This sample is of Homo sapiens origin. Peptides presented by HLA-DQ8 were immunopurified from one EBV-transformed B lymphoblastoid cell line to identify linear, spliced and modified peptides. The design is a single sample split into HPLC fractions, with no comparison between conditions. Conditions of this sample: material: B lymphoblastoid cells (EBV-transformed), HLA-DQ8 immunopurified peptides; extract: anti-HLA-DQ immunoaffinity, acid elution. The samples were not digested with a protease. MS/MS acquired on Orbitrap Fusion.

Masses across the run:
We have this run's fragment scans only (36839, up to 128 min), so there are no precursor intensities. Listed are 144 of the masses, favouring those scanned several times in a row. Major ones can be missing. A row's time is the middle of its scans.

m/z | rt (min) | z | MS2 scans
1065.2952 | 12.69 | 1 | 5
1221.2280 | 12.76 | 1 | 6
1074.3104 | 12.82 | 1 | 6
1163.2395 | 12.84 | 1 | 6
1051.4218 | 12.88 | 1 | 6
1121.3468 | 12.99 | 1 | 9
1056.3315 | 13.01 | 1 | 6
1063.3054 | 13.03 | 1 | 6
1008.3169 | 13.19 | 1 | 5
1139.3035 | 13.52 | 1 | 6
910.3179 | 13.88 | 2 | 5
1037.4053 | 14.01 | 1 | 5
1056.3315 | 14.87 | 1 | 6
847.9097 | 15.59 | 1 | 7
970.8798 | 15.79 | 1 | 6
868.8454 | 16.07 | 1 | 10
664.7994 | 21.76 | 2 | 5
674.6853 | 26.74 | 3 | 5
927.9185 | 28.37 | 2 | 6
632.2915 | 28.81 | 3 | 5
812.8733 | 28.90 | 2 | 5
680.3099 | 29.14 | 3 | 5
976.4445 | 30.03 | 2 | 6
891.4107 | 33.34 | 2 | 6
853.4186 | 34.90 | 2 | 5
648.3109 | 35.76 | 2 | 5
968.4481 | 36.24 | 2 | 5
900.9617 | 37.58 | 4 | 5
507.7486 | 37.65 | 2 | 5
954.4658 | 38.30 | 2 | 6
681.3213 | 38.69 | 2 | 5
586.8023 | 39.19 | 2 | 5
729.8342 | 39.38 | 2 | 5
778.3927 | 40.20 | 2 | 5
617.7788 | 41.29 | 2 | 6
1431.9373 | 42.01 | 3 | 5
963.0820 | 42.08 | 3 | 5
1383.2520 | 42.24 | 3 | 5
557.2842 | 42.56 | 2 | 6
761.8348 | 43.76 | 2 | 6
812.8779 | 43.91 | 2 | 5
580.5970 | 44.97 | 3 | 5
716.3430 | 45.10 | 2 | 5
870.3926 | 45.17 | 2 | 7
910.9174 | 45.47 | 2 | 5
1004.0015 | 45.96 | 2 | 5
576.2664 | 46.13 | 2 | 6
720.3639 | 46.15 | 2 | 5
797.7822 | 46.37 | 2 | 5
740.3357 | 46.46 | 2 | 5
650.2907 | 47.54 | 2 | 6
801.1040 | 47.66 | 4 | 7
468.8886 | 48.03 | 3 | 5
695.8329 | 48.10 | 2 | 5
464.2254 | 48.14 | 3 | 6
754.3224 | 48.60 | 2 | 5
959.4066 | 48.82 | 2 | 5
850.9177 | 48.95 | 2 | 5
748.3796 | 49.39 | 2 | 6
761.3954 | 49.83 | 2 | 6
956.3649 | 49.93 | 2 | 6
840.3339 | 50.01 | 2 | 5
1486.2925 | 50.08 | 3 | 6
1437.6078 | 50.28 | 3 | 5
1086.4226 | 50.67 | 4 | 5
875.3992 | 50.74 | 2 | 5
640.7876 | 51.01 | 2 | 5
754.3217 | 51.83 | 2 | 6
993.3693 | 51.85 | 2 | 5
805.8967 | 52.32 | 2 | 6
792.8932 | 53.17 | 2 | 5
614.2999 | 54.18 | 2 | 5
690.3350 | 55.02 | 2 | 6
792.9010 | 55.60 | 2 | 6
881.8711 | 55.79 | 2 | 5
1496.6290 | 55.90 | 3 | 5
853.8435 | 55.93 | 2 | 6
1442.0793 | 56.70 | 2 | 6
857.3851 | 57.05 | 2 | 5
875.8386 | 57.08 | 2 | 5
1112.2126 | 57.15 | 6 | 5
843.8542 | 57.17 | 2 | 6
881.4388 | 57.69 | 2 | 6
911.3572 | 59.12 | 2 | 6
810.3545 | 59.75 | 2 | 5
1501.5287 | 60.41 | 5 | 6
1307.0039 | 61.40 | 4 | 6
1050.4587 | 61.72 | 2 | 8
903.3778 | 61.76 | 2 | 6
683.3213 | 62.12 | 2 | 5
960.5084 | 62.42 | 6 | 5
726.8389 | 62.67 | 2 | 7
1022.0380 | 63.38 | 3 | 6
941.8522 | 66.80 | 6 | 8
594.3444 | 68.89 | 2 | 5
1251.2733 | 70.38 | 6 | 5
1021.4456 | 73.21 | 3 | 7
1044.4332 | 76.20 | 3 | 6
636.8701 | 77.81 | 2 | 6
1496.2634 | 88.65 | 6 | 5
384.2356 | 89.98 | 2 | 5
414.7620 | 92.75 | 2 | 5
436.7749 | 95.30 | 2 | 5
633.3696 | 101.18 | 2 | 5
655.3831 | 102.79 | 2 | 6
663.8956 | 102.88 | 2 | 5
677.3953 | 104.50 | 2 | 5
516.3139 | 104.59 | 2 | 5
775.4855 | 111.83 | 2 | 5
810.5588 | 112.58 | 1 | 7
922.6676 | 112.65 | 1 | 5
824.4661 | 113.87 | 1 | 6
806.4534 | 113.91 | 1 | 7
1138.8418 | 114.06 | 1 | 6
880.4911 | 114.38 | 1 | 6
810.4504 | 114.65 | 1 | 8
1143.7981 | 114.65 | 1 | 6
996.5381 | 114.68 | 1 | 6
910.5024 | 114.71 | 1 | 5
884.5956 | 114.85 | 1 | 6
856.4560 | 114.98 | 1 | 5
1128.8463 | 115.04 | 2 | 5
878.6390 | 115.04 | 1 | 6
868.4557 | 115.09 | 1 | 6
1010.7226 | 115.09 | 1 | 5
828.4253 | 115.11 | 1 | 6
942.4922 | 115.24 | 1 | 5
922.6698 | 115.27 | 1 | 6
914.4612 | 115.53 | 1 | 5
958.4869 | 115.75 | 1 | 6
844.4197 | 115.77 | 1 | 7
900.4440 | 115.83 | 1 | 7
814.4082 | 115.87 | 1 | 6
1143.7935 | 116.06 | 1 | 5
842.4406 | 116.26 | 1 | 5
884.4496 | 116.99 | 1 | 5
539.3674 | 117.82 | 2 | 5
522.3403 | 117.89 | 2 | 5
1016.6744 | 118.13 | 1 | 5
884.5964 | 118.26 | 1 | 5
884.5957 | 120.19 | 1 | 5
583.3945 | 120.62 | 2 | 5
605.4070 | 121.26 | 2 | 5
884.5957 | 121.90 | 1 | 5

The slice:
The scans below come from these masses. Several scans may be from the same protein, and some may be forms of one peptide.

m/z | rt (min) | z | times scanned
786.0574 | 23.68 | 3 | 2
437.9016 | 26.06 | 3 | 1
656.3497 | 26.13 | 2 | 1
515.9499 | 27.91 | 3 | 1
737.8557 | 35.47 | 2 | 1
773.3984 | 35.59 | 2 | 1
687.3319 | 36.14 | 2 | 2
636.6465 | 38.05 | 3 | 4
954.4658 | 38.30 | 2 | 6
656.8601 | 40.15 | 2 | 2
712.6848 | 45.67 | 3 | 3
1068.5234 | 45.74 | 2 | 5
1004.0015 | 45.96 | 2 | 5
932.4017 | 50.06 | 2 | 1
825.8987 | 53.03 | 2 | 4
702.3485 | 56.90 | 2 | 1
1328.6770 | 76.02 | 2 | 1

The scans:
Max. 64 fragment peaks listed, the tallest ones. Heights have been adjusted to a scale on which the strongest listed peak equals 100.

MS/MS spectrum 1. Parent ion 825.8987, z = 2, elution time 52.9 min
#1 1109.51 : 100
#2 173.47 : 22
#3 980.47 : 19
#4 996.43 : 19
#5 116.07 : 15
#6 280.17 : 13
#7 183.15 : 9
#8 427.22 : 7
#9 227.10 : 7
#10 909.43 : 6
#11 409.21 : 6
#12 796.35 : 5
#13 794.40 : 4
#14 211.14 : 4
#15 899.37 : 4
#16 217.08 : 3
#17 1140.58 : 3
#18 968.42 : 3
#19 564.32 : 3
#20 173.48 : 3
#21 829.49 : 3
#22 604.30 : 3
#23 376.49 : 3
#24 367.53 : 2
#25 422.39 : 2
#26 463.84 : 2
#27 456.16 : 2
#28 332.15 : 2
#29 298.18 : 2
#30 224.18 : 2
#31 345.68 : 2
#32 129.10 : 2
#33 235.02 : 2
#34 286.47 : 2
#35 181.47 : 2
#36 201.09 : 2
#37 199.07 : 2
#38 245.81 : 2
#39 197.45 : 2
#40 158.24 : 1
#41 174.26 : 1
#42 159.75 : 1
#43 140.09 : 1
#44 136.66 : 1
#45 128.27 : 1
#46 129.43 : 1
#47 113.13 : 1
Explained peaks: y1 +P 116.07, y3 +SE 332.15, b2 +IP 211.14, b6 564.32, b8 +TE 794.40, b9 +D 909.43, b10 +A 980.47, b11 +E 1109.51, y2-H2O 227.10, y4-H2O 427.22, y9-H2O 968.42, a2 183.15, int(SE-H2O) 199.07, int(AE) 201.09, int(SE) 217.08, int(PIS-H2O) 280.17, int(PIS) 298.18
Assignment: IPPAGQTEDAEPISEP
Confidence in the match: confident, 99%
Could also be: none close
Source protein: Hypoxia up-regulated protein 1 (HYOU1, Q9Y4L1)

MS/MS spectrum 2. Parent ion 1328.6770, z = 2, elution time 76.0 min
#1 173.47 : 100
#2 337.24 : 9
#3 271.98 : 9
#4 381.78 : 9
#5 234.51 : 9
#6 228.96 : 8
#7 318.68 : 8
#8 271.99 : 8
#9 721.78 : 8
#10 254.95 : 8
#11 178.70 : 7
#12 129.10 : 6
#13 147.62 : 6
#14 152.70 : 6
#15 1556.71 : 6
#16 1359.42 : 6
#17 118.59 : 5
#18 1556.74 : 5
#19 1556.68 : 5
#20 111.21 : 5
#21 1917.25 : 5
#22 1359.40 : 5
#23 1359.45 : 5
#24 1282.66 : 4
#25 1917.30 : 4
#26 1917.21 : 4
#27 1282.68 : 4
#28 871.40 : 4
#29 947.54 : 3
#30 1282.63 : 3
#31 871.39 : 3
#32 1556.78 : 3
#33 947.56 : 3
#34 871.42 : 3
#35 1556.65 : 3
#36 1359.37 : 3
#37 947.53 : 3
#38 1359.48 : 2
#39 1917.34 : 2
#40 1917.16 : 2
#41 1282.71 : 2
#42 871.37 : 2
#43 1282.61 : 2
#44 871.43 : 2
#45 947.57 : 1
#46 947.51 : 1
Explained peaks: none made
Assignment: unidentified

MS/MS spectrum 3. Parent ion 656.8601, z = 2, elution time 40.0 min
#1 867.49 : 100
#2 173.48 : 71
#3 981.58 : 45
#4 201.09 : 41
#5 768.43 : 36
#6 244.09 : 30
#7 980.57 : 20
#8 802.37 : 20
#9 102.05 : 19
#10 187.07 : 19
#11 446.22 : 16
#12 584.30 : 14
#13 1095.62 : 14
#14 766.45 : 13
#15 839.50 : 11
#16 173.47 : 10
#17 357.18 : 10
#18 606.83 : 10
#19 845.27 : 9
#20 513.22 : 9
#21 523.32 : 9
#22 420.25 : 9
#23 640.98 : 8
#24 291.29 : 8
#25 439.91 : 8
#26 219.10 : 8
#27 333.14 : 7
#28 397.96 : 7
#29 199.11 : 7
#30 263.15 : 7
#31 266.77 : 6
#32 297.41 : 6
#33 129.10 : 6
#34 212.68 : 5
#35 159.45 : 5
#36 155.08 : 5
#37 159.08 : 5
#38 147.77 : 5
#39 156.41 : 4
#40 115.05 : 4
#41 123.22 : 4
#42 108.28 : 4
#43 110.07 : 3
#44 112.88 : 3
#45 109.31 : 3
Explained peaks: y2 +EA 219.10, y4 +GG 333.14, y5 +I 446.22, b2 +TP 199.11, b5 +EQK 584.30, b7 +AL 768.43, b8 +V 867.49, b9 +I 980.57, y2-H2O 201.09, y9-H2O 839.50, y9-H2O^2 420.25, int(GG) 115.05, int(GE-CO) 159.08, int(GE) 187.07, int(GGE) 244.09, int(IGGE) 357.18, immonium E 102.05
Assignment: TPEQKALVIGGEA
Confidence in the match: confident, 99%
Could also be: none close
Source protein: Beta-hexosaminidase subunit alpha (HEXA, P06865)

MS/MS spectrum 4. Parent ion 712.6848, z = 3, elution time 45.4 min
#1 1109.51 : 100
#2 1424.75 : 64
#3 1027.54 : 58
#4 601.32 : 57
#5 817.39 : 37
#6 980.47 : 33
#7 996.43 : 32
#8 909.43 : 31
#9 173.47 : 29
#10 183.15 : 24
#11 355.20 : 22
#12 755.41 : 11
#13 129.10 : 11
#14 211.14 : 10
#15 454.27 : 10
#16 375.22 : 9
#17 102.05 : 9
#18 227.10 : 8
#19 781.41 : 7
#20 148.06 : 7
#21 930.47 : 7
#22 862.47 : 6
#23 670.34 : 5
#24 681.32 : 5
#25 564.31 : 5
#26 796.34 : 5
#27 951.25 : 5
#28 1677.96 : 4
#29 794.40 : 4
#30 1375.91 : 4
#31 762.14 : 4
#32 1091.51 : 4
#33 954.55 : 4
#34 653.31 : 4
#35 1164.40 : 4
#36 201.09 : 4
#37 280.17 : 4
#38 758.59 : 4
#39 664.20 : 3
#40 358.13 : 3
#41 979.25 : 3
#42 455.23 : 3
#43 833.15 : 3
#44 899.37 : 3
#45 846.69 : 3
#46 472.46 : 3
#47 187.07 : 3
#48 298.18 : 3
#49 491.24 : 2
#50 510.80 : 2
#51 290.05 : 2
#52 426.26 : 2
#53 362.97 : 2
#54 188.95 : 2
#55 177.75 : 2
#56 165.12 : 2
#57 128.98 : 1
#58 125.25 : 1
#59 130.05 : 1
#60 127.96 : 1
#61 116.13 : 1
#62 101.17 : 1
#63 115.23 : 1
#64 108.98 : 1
Relative to scan 1, this peptide measures about 485.25 Da heavier. The peaks in common include scan 1's b2, b6, b8, b9, b10 and b11. Moved by the same mass: that scan's y1 to 601.32 (y5 here), y3 to 817.39 (y7 here).
Explained peaks: y1 +E 148.06, y3 +KV 375.22, y5 +PE 601.32, y7 +SE 817.39, y8 +I 930.47, y9 +P 1027.54, b2 +IP 211.14, b6 564.31, b8 +TE 794.40, b9 +D 909.43, b10 +A 980.47, b11 +E 1109.51, y1-H2O 130.05, b11-H2O 1091.51, a2 183.15, int(DA) 187.07, int(AE) 201.09, int(EP) 227.10, int(PIS-H2O) 280.17, int(PIS) 298.18, int(PEK) 355.20, int(PEKV) 454.27, int(PAGQT) 455.23, int(PISEPE) 653.31, immonium E 102.05
Assignment: IPPAGQTEDAEPISEPEKVE
Confidence in the match: confident, 99%
Could also be: none close
Source protein: Hypoxia up-regulated protein 1 (HYOU1, Q9Y4L1)

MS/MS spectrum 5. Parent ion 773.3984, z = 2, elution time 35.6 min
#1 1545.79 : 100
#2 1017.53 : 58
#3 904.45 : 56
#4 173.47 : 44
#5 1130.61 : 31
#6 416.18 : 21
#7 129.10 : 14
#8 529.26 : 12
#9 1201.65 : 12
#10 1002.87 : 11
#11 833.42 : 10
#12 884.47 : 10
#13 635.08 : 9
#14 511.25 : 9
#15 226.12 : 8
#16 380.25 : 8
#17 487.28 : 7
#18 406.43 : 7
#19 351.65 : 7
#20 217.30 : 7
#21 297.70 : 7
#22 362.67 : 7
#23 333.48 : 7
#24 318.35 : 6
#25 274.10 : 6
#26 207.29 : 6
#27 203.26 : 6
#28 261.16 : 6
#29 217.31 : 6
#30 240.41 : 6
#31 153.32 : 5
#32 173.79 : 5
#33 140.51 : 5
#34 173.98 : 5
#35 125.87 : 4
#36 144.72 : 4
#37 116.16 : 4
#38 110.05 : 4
Explained peaks: y2 +KN 261.16, y7 833.42, y8 +A 904.45, y9 +L 1017.53, y10 +L 1130.61, y11 +A 1201.65, b3 +DTG 274.10, b5 +AA 416.18, b6 +L 529.26, b6-H2O 511.25, precursor 1545.79
Assignment: DTGAALLAESRAEKN
Confidence in the match: confident, 99%
Could also be: none close
Source protein: Sulfhydryl oxidase 1 (QSOX1, O00391)

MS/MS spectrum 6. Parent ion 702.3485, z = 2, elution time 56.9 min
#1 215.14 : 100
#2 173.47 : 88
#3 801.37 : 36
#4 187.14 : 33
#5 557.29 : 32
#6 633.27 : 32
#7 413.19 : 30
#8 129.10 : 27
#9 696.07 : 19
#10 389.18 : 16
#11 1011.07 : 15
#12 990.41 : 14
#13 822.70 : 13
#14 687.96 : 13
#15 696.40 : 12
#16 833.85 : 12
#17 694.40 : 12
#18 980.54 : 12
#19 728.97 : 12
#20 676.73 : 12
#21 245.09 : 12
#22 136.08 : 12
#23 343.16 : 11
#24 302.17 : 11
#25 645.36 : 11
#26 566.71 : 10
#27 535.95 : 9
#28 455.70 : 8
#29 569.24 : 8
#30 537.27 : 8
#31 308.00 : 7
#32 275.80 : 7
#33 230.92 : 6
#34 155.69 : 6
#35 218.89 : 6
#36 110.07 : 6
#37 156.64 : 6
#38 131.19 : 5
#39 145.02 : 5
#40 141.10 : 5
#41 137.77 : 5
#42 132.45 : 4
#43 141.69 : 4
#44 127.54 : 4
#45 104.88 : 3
Explained peaks: y3 +SPV 302.17, y6 +PAS 557.29, y8 +PM(ox) 801.37, b2 +TI 215.14, a2 187.14, int(PASS) 343.16, int(PYQ) 389.18, int(PM(ox)PA) 413.19, int(PYQPM(ox)) 633.27, immonium Y 136.08
Assignment: TIPYQPM(ox)PASSPV
Confidence in the match: fairly confident, 90%
Could also be: none close
Source protein: Poly(rC)-binding protein 1 (PCBP1, Q15365)

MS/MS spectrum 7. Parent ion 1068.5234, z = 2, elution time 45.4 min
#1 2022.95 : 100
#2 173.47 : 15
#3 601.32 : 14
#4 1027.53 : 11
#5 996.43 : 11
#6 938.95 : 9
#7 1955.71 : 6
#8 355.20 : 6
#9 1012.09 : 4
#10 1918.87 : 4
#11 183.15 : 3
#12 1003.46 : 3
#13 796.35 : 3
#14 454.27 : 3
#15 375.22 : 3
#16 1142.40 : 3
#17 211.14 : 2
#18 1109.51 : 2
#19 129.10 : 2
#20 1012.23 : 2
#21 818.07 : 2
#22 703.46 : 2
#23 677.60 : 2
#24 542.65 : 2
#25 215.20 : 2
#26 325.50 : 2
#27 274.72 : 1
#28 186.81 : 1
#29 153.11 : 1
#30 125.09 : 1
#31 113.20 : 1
Same neutral mass as scan 4, at another charge and at about the same time. The peaks in common include scan 4's b2, b11, y3, y5 and y9.
Explained peaks: y3 +KVE 375.22, y5 +PE 601.32, y9 1027.53, y19 2022.95, b2 +IP 211.14, b11 1109.51, y19-NH3^2 1003.46, a2 183.15, int(PEK) 355.20, int(PEKV) 454.27
Assignment: IPPAGQTEDAEPISEPEKVE
Confidence in the match: fairly confident, 90%
Could also be: none close
Source protein: Hypoxia up-regulated protein 1 (HYOU1, Q9Y4L1)

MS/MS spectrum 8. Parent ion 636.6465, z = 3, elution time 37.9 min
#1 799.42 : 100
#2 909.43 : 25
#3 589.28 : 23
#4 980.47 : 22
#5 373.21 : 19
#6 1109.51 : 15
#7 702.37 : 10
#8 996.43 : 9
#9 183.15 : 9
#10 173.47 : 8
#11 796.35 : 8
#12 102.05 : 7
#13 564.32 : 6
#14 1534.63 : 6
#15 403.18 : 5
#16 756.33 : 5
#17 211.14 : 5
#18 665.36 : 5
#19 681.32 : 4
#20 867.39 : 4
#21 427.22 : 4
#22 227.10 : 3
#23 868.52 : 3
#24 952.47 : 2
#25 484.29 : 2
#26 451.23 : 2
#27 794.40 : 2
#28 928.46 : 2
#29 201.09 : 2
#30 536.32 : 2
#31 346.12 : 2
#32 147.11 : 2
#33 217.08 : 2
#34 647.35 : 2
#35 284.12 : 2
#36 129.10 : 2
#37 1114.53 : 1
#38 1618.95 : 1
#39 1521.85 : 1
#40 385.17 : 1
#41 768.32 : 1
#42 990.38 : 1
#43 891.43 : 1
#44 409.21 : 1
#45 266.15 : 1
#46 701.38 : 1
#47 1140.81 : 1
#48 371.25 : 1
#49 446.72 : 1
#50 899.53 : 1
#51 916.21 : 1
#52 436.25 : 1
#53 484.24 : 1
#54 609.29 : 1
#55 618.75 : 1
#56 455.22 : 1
Compared with scan 7, the neutral mass is about 228.11 Da lighter. The peaks in common include that scan's b2 and b11. Moved by the same mass: scan 7's y3 to 147.11 (y1 here), y5 to 373.21 (y3 here), y9 to 799.42 (y7 here).
Explained peaks: y1 +K 147.11, y3 +PE 373.21, y5 +SE 589.28, y6 +I 702.37, y7 +P 799.42, y8 +E 928.46, y10 +DA 1114.53, b2 +IP 211.14, b5 +PAG 436.25, b6 +Q 564.32, b7 +T 665.36, b8 +E 794.40, b9 +D 909.43, b10 +A 980.47, b11 +E 1109.51, y1-H2O 129.10, y4-H2O 484.24, b7-H2O 647.35, a2 183.15, a6 536.32, a10 952.47, int(AE) 201.09, int(SE) 217.08, int(EP) 227.10, int(PPA) 266.15, int(TED) 346.12, int(EPIS) 427.22, int(PPAGQ) 451.23, int(PAGQT) 455.22, immonium E 102.05
Assignment: IPPAGQTEDAEPISEPEK
Confidence in the match: confident, 98%
Could also be: none close
Source protein: Hypoxia up-regulated protein 1 (HYOU1, Q9Y4L1)

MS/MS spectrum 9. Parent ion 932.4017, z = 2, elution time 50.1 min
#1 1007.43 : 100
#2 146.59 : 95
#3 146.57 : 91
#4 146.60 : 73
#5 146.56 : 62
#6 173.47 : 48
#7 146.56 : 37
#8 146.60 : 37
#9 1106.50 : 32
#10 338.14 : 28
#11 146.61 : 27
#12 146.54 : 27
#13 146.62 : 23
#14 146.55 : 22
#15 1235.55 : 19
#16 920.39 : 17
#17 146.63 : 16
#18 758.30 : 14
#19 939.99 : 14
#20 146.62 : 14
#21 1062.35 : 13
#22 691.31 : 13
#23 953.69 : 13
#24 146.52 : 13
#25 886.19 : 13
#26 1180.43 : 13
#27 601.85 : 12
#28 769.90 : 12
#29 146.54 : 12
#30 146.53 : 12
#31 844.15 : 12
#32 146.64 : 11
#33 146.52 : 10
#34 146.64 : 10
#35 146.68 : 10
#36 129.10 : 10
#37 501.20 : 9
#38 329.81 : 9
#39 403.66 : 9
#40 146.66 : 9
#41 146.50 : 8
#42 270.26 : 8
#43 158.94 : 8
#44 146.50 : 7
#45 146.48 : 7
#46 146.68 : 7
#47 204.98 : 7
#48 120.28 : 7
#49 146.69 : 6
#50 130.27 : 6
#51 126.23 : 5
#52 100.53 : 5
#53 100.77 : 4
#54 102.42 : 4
Explained peaks: y7 920.39, y8 +S 1007.43, y9 +V 1106.50, y10 +E 1235.55, b3 +(pyro)-QPE 338.14, b4 +Y 501.20, b6 +QE 758.30
Assignment: (pyro)-QPEYQEVSTEEQREE
Confidence in the match: fairly confident, 90%
Could also be: none close
Source protein: Hypoxia up-regulated protein 1 (HYOU1, Q9Y4L1)

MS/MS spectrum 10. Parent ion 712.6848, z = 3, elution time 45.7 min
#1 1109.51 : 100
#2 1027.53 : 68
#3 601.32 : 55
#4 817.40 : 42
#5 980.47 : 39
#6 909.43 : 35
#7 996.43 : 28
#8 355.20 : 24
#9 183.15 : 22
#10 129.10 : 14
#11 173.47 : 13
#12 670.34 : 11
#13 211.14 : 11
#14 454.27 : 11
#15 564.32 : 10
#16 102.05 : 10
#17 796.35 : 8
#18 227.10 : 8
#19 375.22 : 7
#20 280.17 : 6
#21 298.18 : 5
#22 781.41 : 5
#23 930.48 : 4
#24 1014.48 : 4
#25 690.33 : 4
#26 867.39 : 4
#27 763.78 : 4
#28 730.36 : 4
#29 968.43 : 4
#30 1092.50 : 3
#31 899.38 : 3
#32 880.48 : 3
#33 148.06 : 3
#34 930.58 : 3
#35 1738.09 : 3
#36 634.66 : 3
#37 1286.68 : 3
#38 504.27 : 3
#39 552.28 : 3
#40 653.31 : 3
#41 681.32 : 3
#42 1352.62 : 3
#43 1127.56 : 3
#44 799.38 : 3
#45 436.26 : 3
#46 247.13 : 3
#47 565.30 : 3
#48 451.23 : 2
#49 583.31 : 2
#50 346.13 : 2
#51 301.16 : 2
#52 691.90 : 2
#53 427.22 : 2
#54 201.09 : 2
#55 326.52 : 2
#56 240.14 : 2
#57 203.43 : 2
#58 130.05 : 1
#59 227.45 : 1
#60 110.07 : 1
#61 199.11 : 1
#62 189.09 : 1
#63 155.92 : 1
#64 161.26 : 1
Same precursor as scan 4 and at about the same time. Recurring here: that scan's b10, b11, y1, y3, y5, y7, y8 and y9.
Explained peaks: y1 +E 148.06, y2 +V 247.13, y3 +K 375.22, y4 +E 504.27, y5 +P 601.32, y5^2 301.16, y6 +E 730.36, y7 +S 817.40, y8 +I 930.48, y9 +P 1027.53, b2 +IP 211.14, b5 +PAG 436.26, b6 +Q 564.32, b9 +TED 909.43, b10 +A 980.47, b11 +E 1109.51, y1-H2O 130.05, y5-H2O 583.31, y7-H2O 799.38, a2 183.15, int(EP-CO) 199.11, int(AE) 201.09, int(EP) 227.10, int(PIS-H2O) 280.17, int(PIS) 298.18, int(TED) 346.13, int(PEK) 355.20, int(EPIS) 427.22, int(PPAGQ) 451.23, int(PEKV) 454.27, int(PPAGQT) 552.28, int(PISEPE) 653.31, immonium E 102.05
Assignment: IPPAGQTEDAEPISEPEKVE
Confidence in the match: confident, 99%
Could also be: none close
Source protein: Hypoxia up-regulated protein 1 (HYOU1, Q9Y4L1)

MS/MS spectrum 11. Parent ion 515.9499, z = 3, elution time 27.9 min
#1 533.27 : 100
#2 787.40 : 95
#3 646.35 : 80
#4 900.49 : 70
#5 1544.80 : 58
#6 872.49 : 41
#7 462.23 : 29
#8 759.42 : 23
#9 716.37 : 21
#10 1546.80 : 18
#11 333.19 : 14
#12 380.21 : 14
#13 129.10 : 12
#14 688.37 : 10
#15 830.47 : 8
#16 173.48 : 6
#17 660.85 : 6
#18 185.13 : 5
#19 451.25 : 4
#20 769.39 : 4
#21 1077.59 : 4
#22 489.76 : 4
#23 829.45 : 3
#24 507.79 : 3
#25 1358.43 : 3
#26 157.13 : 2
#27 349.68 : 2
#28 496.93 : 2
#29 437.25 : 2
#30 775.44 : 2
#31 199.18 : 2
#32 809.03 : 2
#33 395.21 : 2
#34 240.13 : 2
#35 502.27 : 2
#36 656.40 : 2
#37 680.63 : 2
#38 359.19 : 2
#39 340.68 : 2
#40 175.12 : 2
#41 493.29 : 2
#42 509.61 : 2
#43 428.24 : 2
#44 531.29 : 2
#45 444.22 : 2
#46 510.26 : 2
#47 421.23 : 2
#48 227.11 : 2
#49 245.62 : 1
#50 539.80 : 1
Explained peaks: y3 +SRA 333.19, y4 +E 462.23, y5 +A 533.27, y6 +L 646.35, y8 +AL 830.47, b7 716.37, b8 +A 787.40, b9 +L 900.49, y4-H2O 444.22, b7-H2O^2 349.68, b8-H2O 769.39, a7 688.37, a9 872.49, int(AL-CO) 157.13, int(AL) 185.13
Assignment: SKRDTGAALLAESRA
Confidence in the match: fairly confident, 90%
Could also be: none close
Source protein: Sulfhydryl oxidase 1 (QSOX1, O00391)

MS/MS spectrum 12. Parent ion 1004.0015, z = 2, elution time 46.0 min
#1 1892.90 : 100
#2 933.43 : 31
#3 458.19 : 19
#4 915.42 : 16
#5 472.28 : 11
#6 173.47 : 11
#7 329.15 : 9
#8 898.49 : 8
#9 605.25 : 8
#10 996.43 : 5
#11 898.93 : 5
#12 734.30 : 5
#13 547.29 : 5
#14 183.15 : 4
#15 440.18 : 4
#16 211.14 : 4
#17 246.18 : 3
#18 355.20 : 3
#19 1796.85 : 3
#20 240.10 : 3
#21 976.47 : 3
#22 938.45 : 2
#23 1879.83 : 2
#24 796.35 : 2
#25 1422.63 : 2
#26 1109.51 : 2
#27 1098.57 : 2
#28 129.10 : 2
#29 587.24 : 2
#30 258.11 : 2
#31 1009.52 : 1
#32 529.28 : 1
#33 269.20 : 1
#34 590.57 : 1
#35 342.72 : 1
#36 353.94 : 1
Against scan 8, the neutral mass is about 99.07 Da heavier. Shared peaks include scan 8's b2 and b11. Moved by the same mass: that scan's y1 to 246.18 (y2 here), y3 to 472.28 (y4 here), y7 to 898.49 (y8 here).
Explained peaks: y2 +KV 246.18, y4 +PE 472.28, y8 898.49, y10 +AE 1098.57, y17 1796.85, y17^2 898.93, b2 +IP 211.14, b11 1109.51, y9-H2O 1009.52, y18-H2O^2 938.45, b6-NH3 547.29, a2 183.15
Assignment: IPPAGQTEDAEPISEPEKV
Confidence in the match: fairly confident, 90%
Could also be: none close
Source protein: Hypoxia up-regulated protein 1 (HYOU1, Q9Y4L1)

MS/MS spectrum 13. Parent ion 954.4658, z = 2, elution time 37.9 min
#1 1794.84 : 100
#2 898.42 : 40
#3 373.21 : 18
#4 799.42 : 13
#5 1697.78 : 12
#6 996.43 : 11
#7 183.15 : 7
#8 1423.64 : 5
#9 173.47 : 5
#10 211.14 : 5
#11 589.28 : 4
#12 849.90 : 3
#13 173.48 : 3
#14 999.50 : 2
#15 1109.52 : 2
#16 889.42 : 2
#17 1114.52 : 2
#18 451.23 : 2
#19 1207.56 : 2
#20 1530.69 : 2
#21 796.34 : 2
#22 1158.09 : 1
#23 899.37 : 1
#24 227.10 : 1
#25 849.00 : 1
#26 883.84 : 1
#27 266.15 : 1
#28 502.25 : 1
The same neutral mass as scan 8, in a different charge state and at about the same time. Shared peaks include scan 8's b2, b11, y3, y5, y7 and y10.
Explained peaks: y3 +PEK 373.21, y4 +E 502.25, y5 +S 589.28, y7 +PI 799.42, y9 +AE 999.50, y10 +D 1114.52, y16 1697.78, y17 +P 1794.84, b2 +IP 211.14, b11 1109.52, y17-NH3^2 889.42, a2 183.15, int(EP) 227.10, int(PPA) 266.15, int(PPAGQ) 451.23
Assignment: IPPAGQTEDAEPISEPEK
Confidence in the match: fairly confident, 90%
Could also be: none close
Source protein: Hypoxia up-regulated protein 1 (HYOU1, Q9Y4L1)

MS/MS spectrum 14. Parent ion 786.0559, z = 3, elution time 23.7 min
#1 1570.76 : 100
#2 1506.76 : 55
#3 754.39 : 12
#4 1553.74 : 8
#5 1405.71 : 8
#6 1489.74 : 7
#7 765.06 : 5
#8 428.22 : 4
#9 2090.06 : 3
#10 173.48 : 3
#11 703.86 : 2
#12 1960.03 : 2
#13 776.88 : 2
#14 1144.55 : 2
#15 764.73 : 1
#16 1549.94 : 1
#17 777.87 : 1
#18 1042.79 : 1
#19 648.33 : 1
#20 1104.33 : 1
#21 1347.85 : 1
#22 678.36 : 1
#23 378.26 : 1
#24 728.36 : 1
Explained peaks: none made
Assignment: unidentified

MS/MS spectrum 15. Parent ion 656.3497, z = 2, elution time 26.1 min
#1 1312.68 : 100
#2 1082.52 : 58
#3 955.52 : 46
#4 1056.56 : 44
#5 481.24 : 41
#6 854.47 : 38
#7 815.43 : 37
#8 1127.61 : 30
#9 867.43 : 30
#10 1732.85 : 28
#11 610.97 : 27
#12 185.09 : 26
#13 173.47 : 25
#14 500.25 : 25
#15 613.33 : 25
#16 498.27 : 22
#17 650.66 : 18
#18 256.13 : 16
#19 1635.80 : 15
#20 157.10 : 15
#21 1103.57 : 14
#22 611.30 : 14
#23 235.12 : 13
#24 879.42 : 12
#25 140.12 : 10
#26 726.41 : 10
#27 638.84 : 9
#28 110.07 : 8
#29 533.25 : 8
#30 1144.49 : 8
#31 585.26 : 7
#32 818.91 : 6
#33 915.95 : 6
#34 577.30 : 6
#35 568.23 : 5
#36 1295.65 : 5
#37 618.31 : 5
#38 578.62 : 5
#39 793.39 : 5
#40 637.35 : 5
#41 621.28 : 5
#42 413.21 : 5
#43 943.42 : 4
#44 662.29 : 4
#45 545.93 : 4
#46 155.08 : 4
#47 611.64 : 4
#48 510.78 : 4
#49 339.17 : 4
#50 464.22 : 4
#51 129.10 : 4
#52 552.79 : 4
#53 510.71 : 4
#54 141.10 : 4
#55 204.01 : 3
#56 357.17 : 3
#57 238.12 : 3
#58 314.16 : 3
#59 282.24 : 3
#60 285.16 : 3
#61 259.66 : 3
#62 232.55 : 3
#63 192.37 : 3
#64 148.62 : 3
Explained peaks: y3 +HEK 413.21, y4 +S 500.25, y5 +I 613.33, y6 +L 726.41, y8 +GA 854.47, y9 +T 955.52, y10 +T 1056.56, y11 +A 1127.61, b2 +SP 185.09, b3 +A 256.13, b4 +T 357.17, y1-H2O 129.10, b3-H2O 238.12, b4-H2O 339.17, a2 157.10, immonium H 110.07
Assignment: SPATTGALISHEK
Confidence in the match: confident, 99%
Could also be: none close
Source protein: Huntingtin (HTT, P42858)

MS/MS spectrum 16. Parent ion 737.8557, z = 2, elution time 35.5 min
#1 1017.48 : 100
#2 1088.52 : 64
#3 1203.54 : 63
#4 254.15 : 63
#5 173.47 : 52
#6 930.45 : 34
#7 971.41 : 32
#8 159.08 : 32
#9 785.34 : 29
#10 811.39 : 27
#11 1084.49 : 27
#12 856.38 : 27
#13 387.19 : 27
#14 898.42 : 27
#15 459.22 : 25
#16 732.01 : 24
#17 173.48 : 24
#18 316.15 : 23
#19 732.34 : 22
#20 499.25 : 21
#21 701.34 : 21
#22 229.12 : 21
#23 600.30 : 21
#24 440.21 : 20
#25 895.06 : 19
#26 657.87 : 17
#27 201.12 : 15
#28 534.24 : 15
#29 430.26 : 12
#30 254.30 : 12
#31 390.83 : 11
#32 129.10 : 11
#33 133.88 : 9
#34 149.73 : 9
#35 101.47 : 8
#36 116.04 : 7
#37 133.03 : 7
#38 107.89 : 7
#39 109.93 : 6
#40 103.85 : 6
Explained peaks: y4 499.25, y5 +T 600.30, y6 +T 701.34, y8 +TQ 930.45, y9 +S 1017.48, y10 +A 1088.52, y11 +D 1203.54, b2 +AS 159.08, b4 +LD 387.19, y7-H2O 811.39, b3-H2O 254.15, b5-H2O 440.21, int(SL) 201.12, int(LD) 229.12, int(SLD) 316.15
Assignment: ASLDASTQTTHELT
Confidence in the match: confident, 99%
Could also be: none close
Source protein: Poly(rC)-binding protein 1 (PCBP1, Q15365)

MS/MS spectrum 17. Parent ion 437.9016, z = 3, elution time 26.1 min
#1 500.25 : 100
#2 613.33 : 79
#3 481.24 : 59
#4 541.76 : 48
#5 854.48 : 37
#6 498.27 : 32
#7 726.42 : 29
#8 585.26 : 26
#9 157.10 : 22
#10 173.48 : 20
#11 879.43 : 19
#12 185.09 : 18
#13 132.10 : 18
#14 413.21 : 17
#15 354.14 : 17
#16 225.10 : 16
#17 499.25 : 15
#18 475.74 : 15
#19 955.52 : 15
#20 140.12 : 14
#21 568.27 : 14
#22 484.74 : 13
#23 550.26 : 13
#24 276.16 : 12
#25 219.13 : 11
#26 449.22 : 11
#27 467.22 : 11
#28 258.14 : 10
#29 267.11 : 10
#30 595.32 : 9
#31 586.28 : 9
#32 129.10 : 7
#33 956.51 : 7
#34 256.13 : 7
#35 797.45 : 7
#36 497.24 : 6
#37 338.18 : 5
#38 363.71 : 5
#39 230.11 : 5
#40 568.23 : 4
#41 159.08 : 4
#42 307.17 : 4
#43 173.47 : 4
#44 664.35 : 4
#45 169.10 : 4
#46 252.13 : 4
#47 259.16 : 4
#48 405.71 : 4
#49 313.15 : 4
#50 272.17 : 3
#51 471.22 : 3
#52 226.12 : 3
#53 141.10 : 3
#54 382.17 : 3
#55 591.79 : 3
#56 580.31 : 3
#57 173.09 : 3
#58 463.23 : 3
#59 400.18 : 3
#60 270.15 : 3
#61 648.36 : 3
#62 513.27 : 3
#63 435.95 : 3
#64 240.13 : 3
Same neutral mass as scan 15, at another charge and at about the same time. Recurring here: that scan's b2, b3, y3, y4, y5, y6, y8 and y9.
Explained peaks: y2 +EK 276.16, y3 +H 413.21, y4 +S 500.25, y5 +I 613.33, y5^2 307.17, y6 +L 726.42, y6^2 363.71, y7 +A 797.45, y8 +G 854.48, y9 +T 955.52, b2 +SP 185.09, b3 +A 256.13, b7 586.28, y1-H2O 129.10, y2-H2O 258.14, y5-H2O 595.32, b6-H2O 497.24, b7-H2O 568.27, a2 157.10, int(PA-CO) 141.10, int(TG) 159.08, int(PA) 169.10, int(AT) 173.09, int(SH) 225.10, int(TGA) 230.11, int(PAT-H2O) 252.13, int(HE) 267.11, int(PAT) 270.15, int(ISH) 338.18, int(SHE) 354.14, int(ISHE) 467.22, int(PATTGA) 499.25
Assignment: SPATTGALISHEK
Confidence in the match: confident, 99%
Could also be: none close
Source protein: Huntingtin (HTT, P42858)

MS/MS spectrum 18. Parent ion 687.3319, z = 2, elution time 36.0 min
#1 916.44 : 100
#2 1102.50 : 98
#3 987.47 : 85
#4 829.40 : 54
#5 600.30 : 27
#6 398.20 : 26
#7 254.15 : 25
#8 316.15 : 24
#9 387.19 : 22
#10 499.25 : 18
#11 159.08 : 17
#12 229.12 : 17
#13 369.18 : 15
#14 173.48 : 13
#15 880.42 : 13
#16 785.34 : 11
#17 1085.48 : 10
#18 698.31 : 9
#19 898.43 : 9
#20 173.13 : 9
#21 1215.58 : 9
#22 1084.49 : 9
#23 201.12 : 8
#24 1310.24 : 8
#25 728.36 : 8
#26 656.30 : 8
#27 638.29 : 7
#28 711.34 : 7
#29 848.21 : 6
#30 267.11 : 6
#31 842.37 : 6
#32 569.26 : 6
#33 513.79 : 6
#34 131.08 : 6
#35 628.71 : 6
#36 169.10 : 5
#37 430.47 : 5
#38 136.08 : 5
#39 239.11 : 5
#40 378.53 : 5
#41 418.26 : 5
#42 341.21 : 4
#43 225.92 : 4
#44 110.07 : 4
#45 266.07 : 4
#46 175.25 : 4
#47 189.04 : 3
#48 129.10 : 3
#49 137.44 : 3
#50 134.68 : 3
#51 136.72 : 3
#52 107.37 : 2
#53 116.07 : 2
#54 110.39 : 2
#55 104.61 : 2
Against scan 16, the neutral mass is about 101.05 Da lighter. Recurring here: scan 16's b2 and b4. Shifted by that mass: scan 16's y4 to 398.20 (y3 here), y5 to 499.25 (y4 here), y6 to 600.30 (y5 here), y8 to 829.40 (y7 here), y9 to 916.44 (y8 here).
Explained peaks: y3 +HEL 398.20, y4 +T 499.25, y5 +T 600.30, y6 +Q 728.36, y7 +T 829.40, y8 +S 916.44, y9 +A 987.47, y10 +D 1102.50, y11 +L 1215.58, b2 +AS 159.08, b4 +LD 387.19, y8-H2O 898.43, y10-H2O 1084.49, b3-H2O 254.15, b4-H2O 369.18, a2 131.08, int(SL-CO) 173.13, int(SL) 201.12, int(LD) 229.12, int(TH) 239.11, int(HE) 267.11, int(SLD) 316.15, immonium H 110.07
Assignment: ASLDASTQTTHEL
Confidence in the match: confident, 99%
Could also be: none close
Source protein: Poly(rC)-binding protein 1 (PCBP1, Q15365)

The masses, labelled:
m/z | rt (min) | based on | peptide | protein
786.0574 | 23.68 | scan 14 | unassigned | -
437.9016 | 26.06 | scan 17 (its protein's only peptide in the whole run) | SPATTGALISHEK | HTT (rests on one peptide)
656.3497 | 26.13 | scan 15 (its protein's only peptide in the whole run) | SPATTGALISHEK | HTT (rests on one peptide)
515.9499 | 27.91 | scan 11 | SKRDTGAALLAESRA | QSOX1
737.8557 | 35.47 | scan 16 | ASLDASTQTTHELT | PCBP1
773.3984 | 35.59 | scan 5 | DTGAALLAESRAEKN | QSOX1
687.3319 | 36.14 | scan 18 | ASLDASTQTTHEL | PCBP1
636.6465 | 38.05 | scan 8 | IPPAGQTEDAEPISEPEK | HYOU1
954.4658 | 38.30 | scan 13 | IPPAGQTEDAEPISEPEK | HYOU1
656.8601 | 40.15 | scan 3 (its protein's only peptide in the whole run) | TPEQKALVIGGEA | HEXA (rests on one peptide)
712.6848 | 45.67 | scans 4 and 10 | IPPAGQTEDAEPISEPEKVE | HYOU1
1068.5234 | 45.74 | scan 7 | IPPAGQTEDAEPISEPEKVE | HYOU1
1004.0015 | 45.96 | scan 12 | IPPAGQTEDAEPISEPEKV | HYOU1
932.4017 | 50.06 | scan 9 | (pyro)-QPEYQEVSTEEQREE | HYOU1
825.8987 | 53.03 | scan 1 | IPPAGQTEDAEPISEP | HYOU1
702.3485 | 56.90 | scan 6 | TIPYQPM(ox)PASSPV | PCBP1
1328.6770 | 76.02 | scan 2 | unassigned | -

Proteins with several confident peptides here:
- Scans 1, 4, 7, 8, 9, 10, 12 and 13: 5 peptides of Hypoxia up-regulated protein 1 (HYOU1, Q9Y4L1). These scans cover residues 756-770 and 942-961 of its 999 residues.
- Scans 5 and 11: 2 peptides of Sulfhydryl oxidase 1 (QSOX1, O00391). These scans cover residues 643-660 of its 747 residues.
- Scans 6, 16 and 18: 3 peptides of Poly(rC)-binding protein 1 (PCBP1, Q15365). These scans cover residues 180-192 and 272-285 of its 356 residues.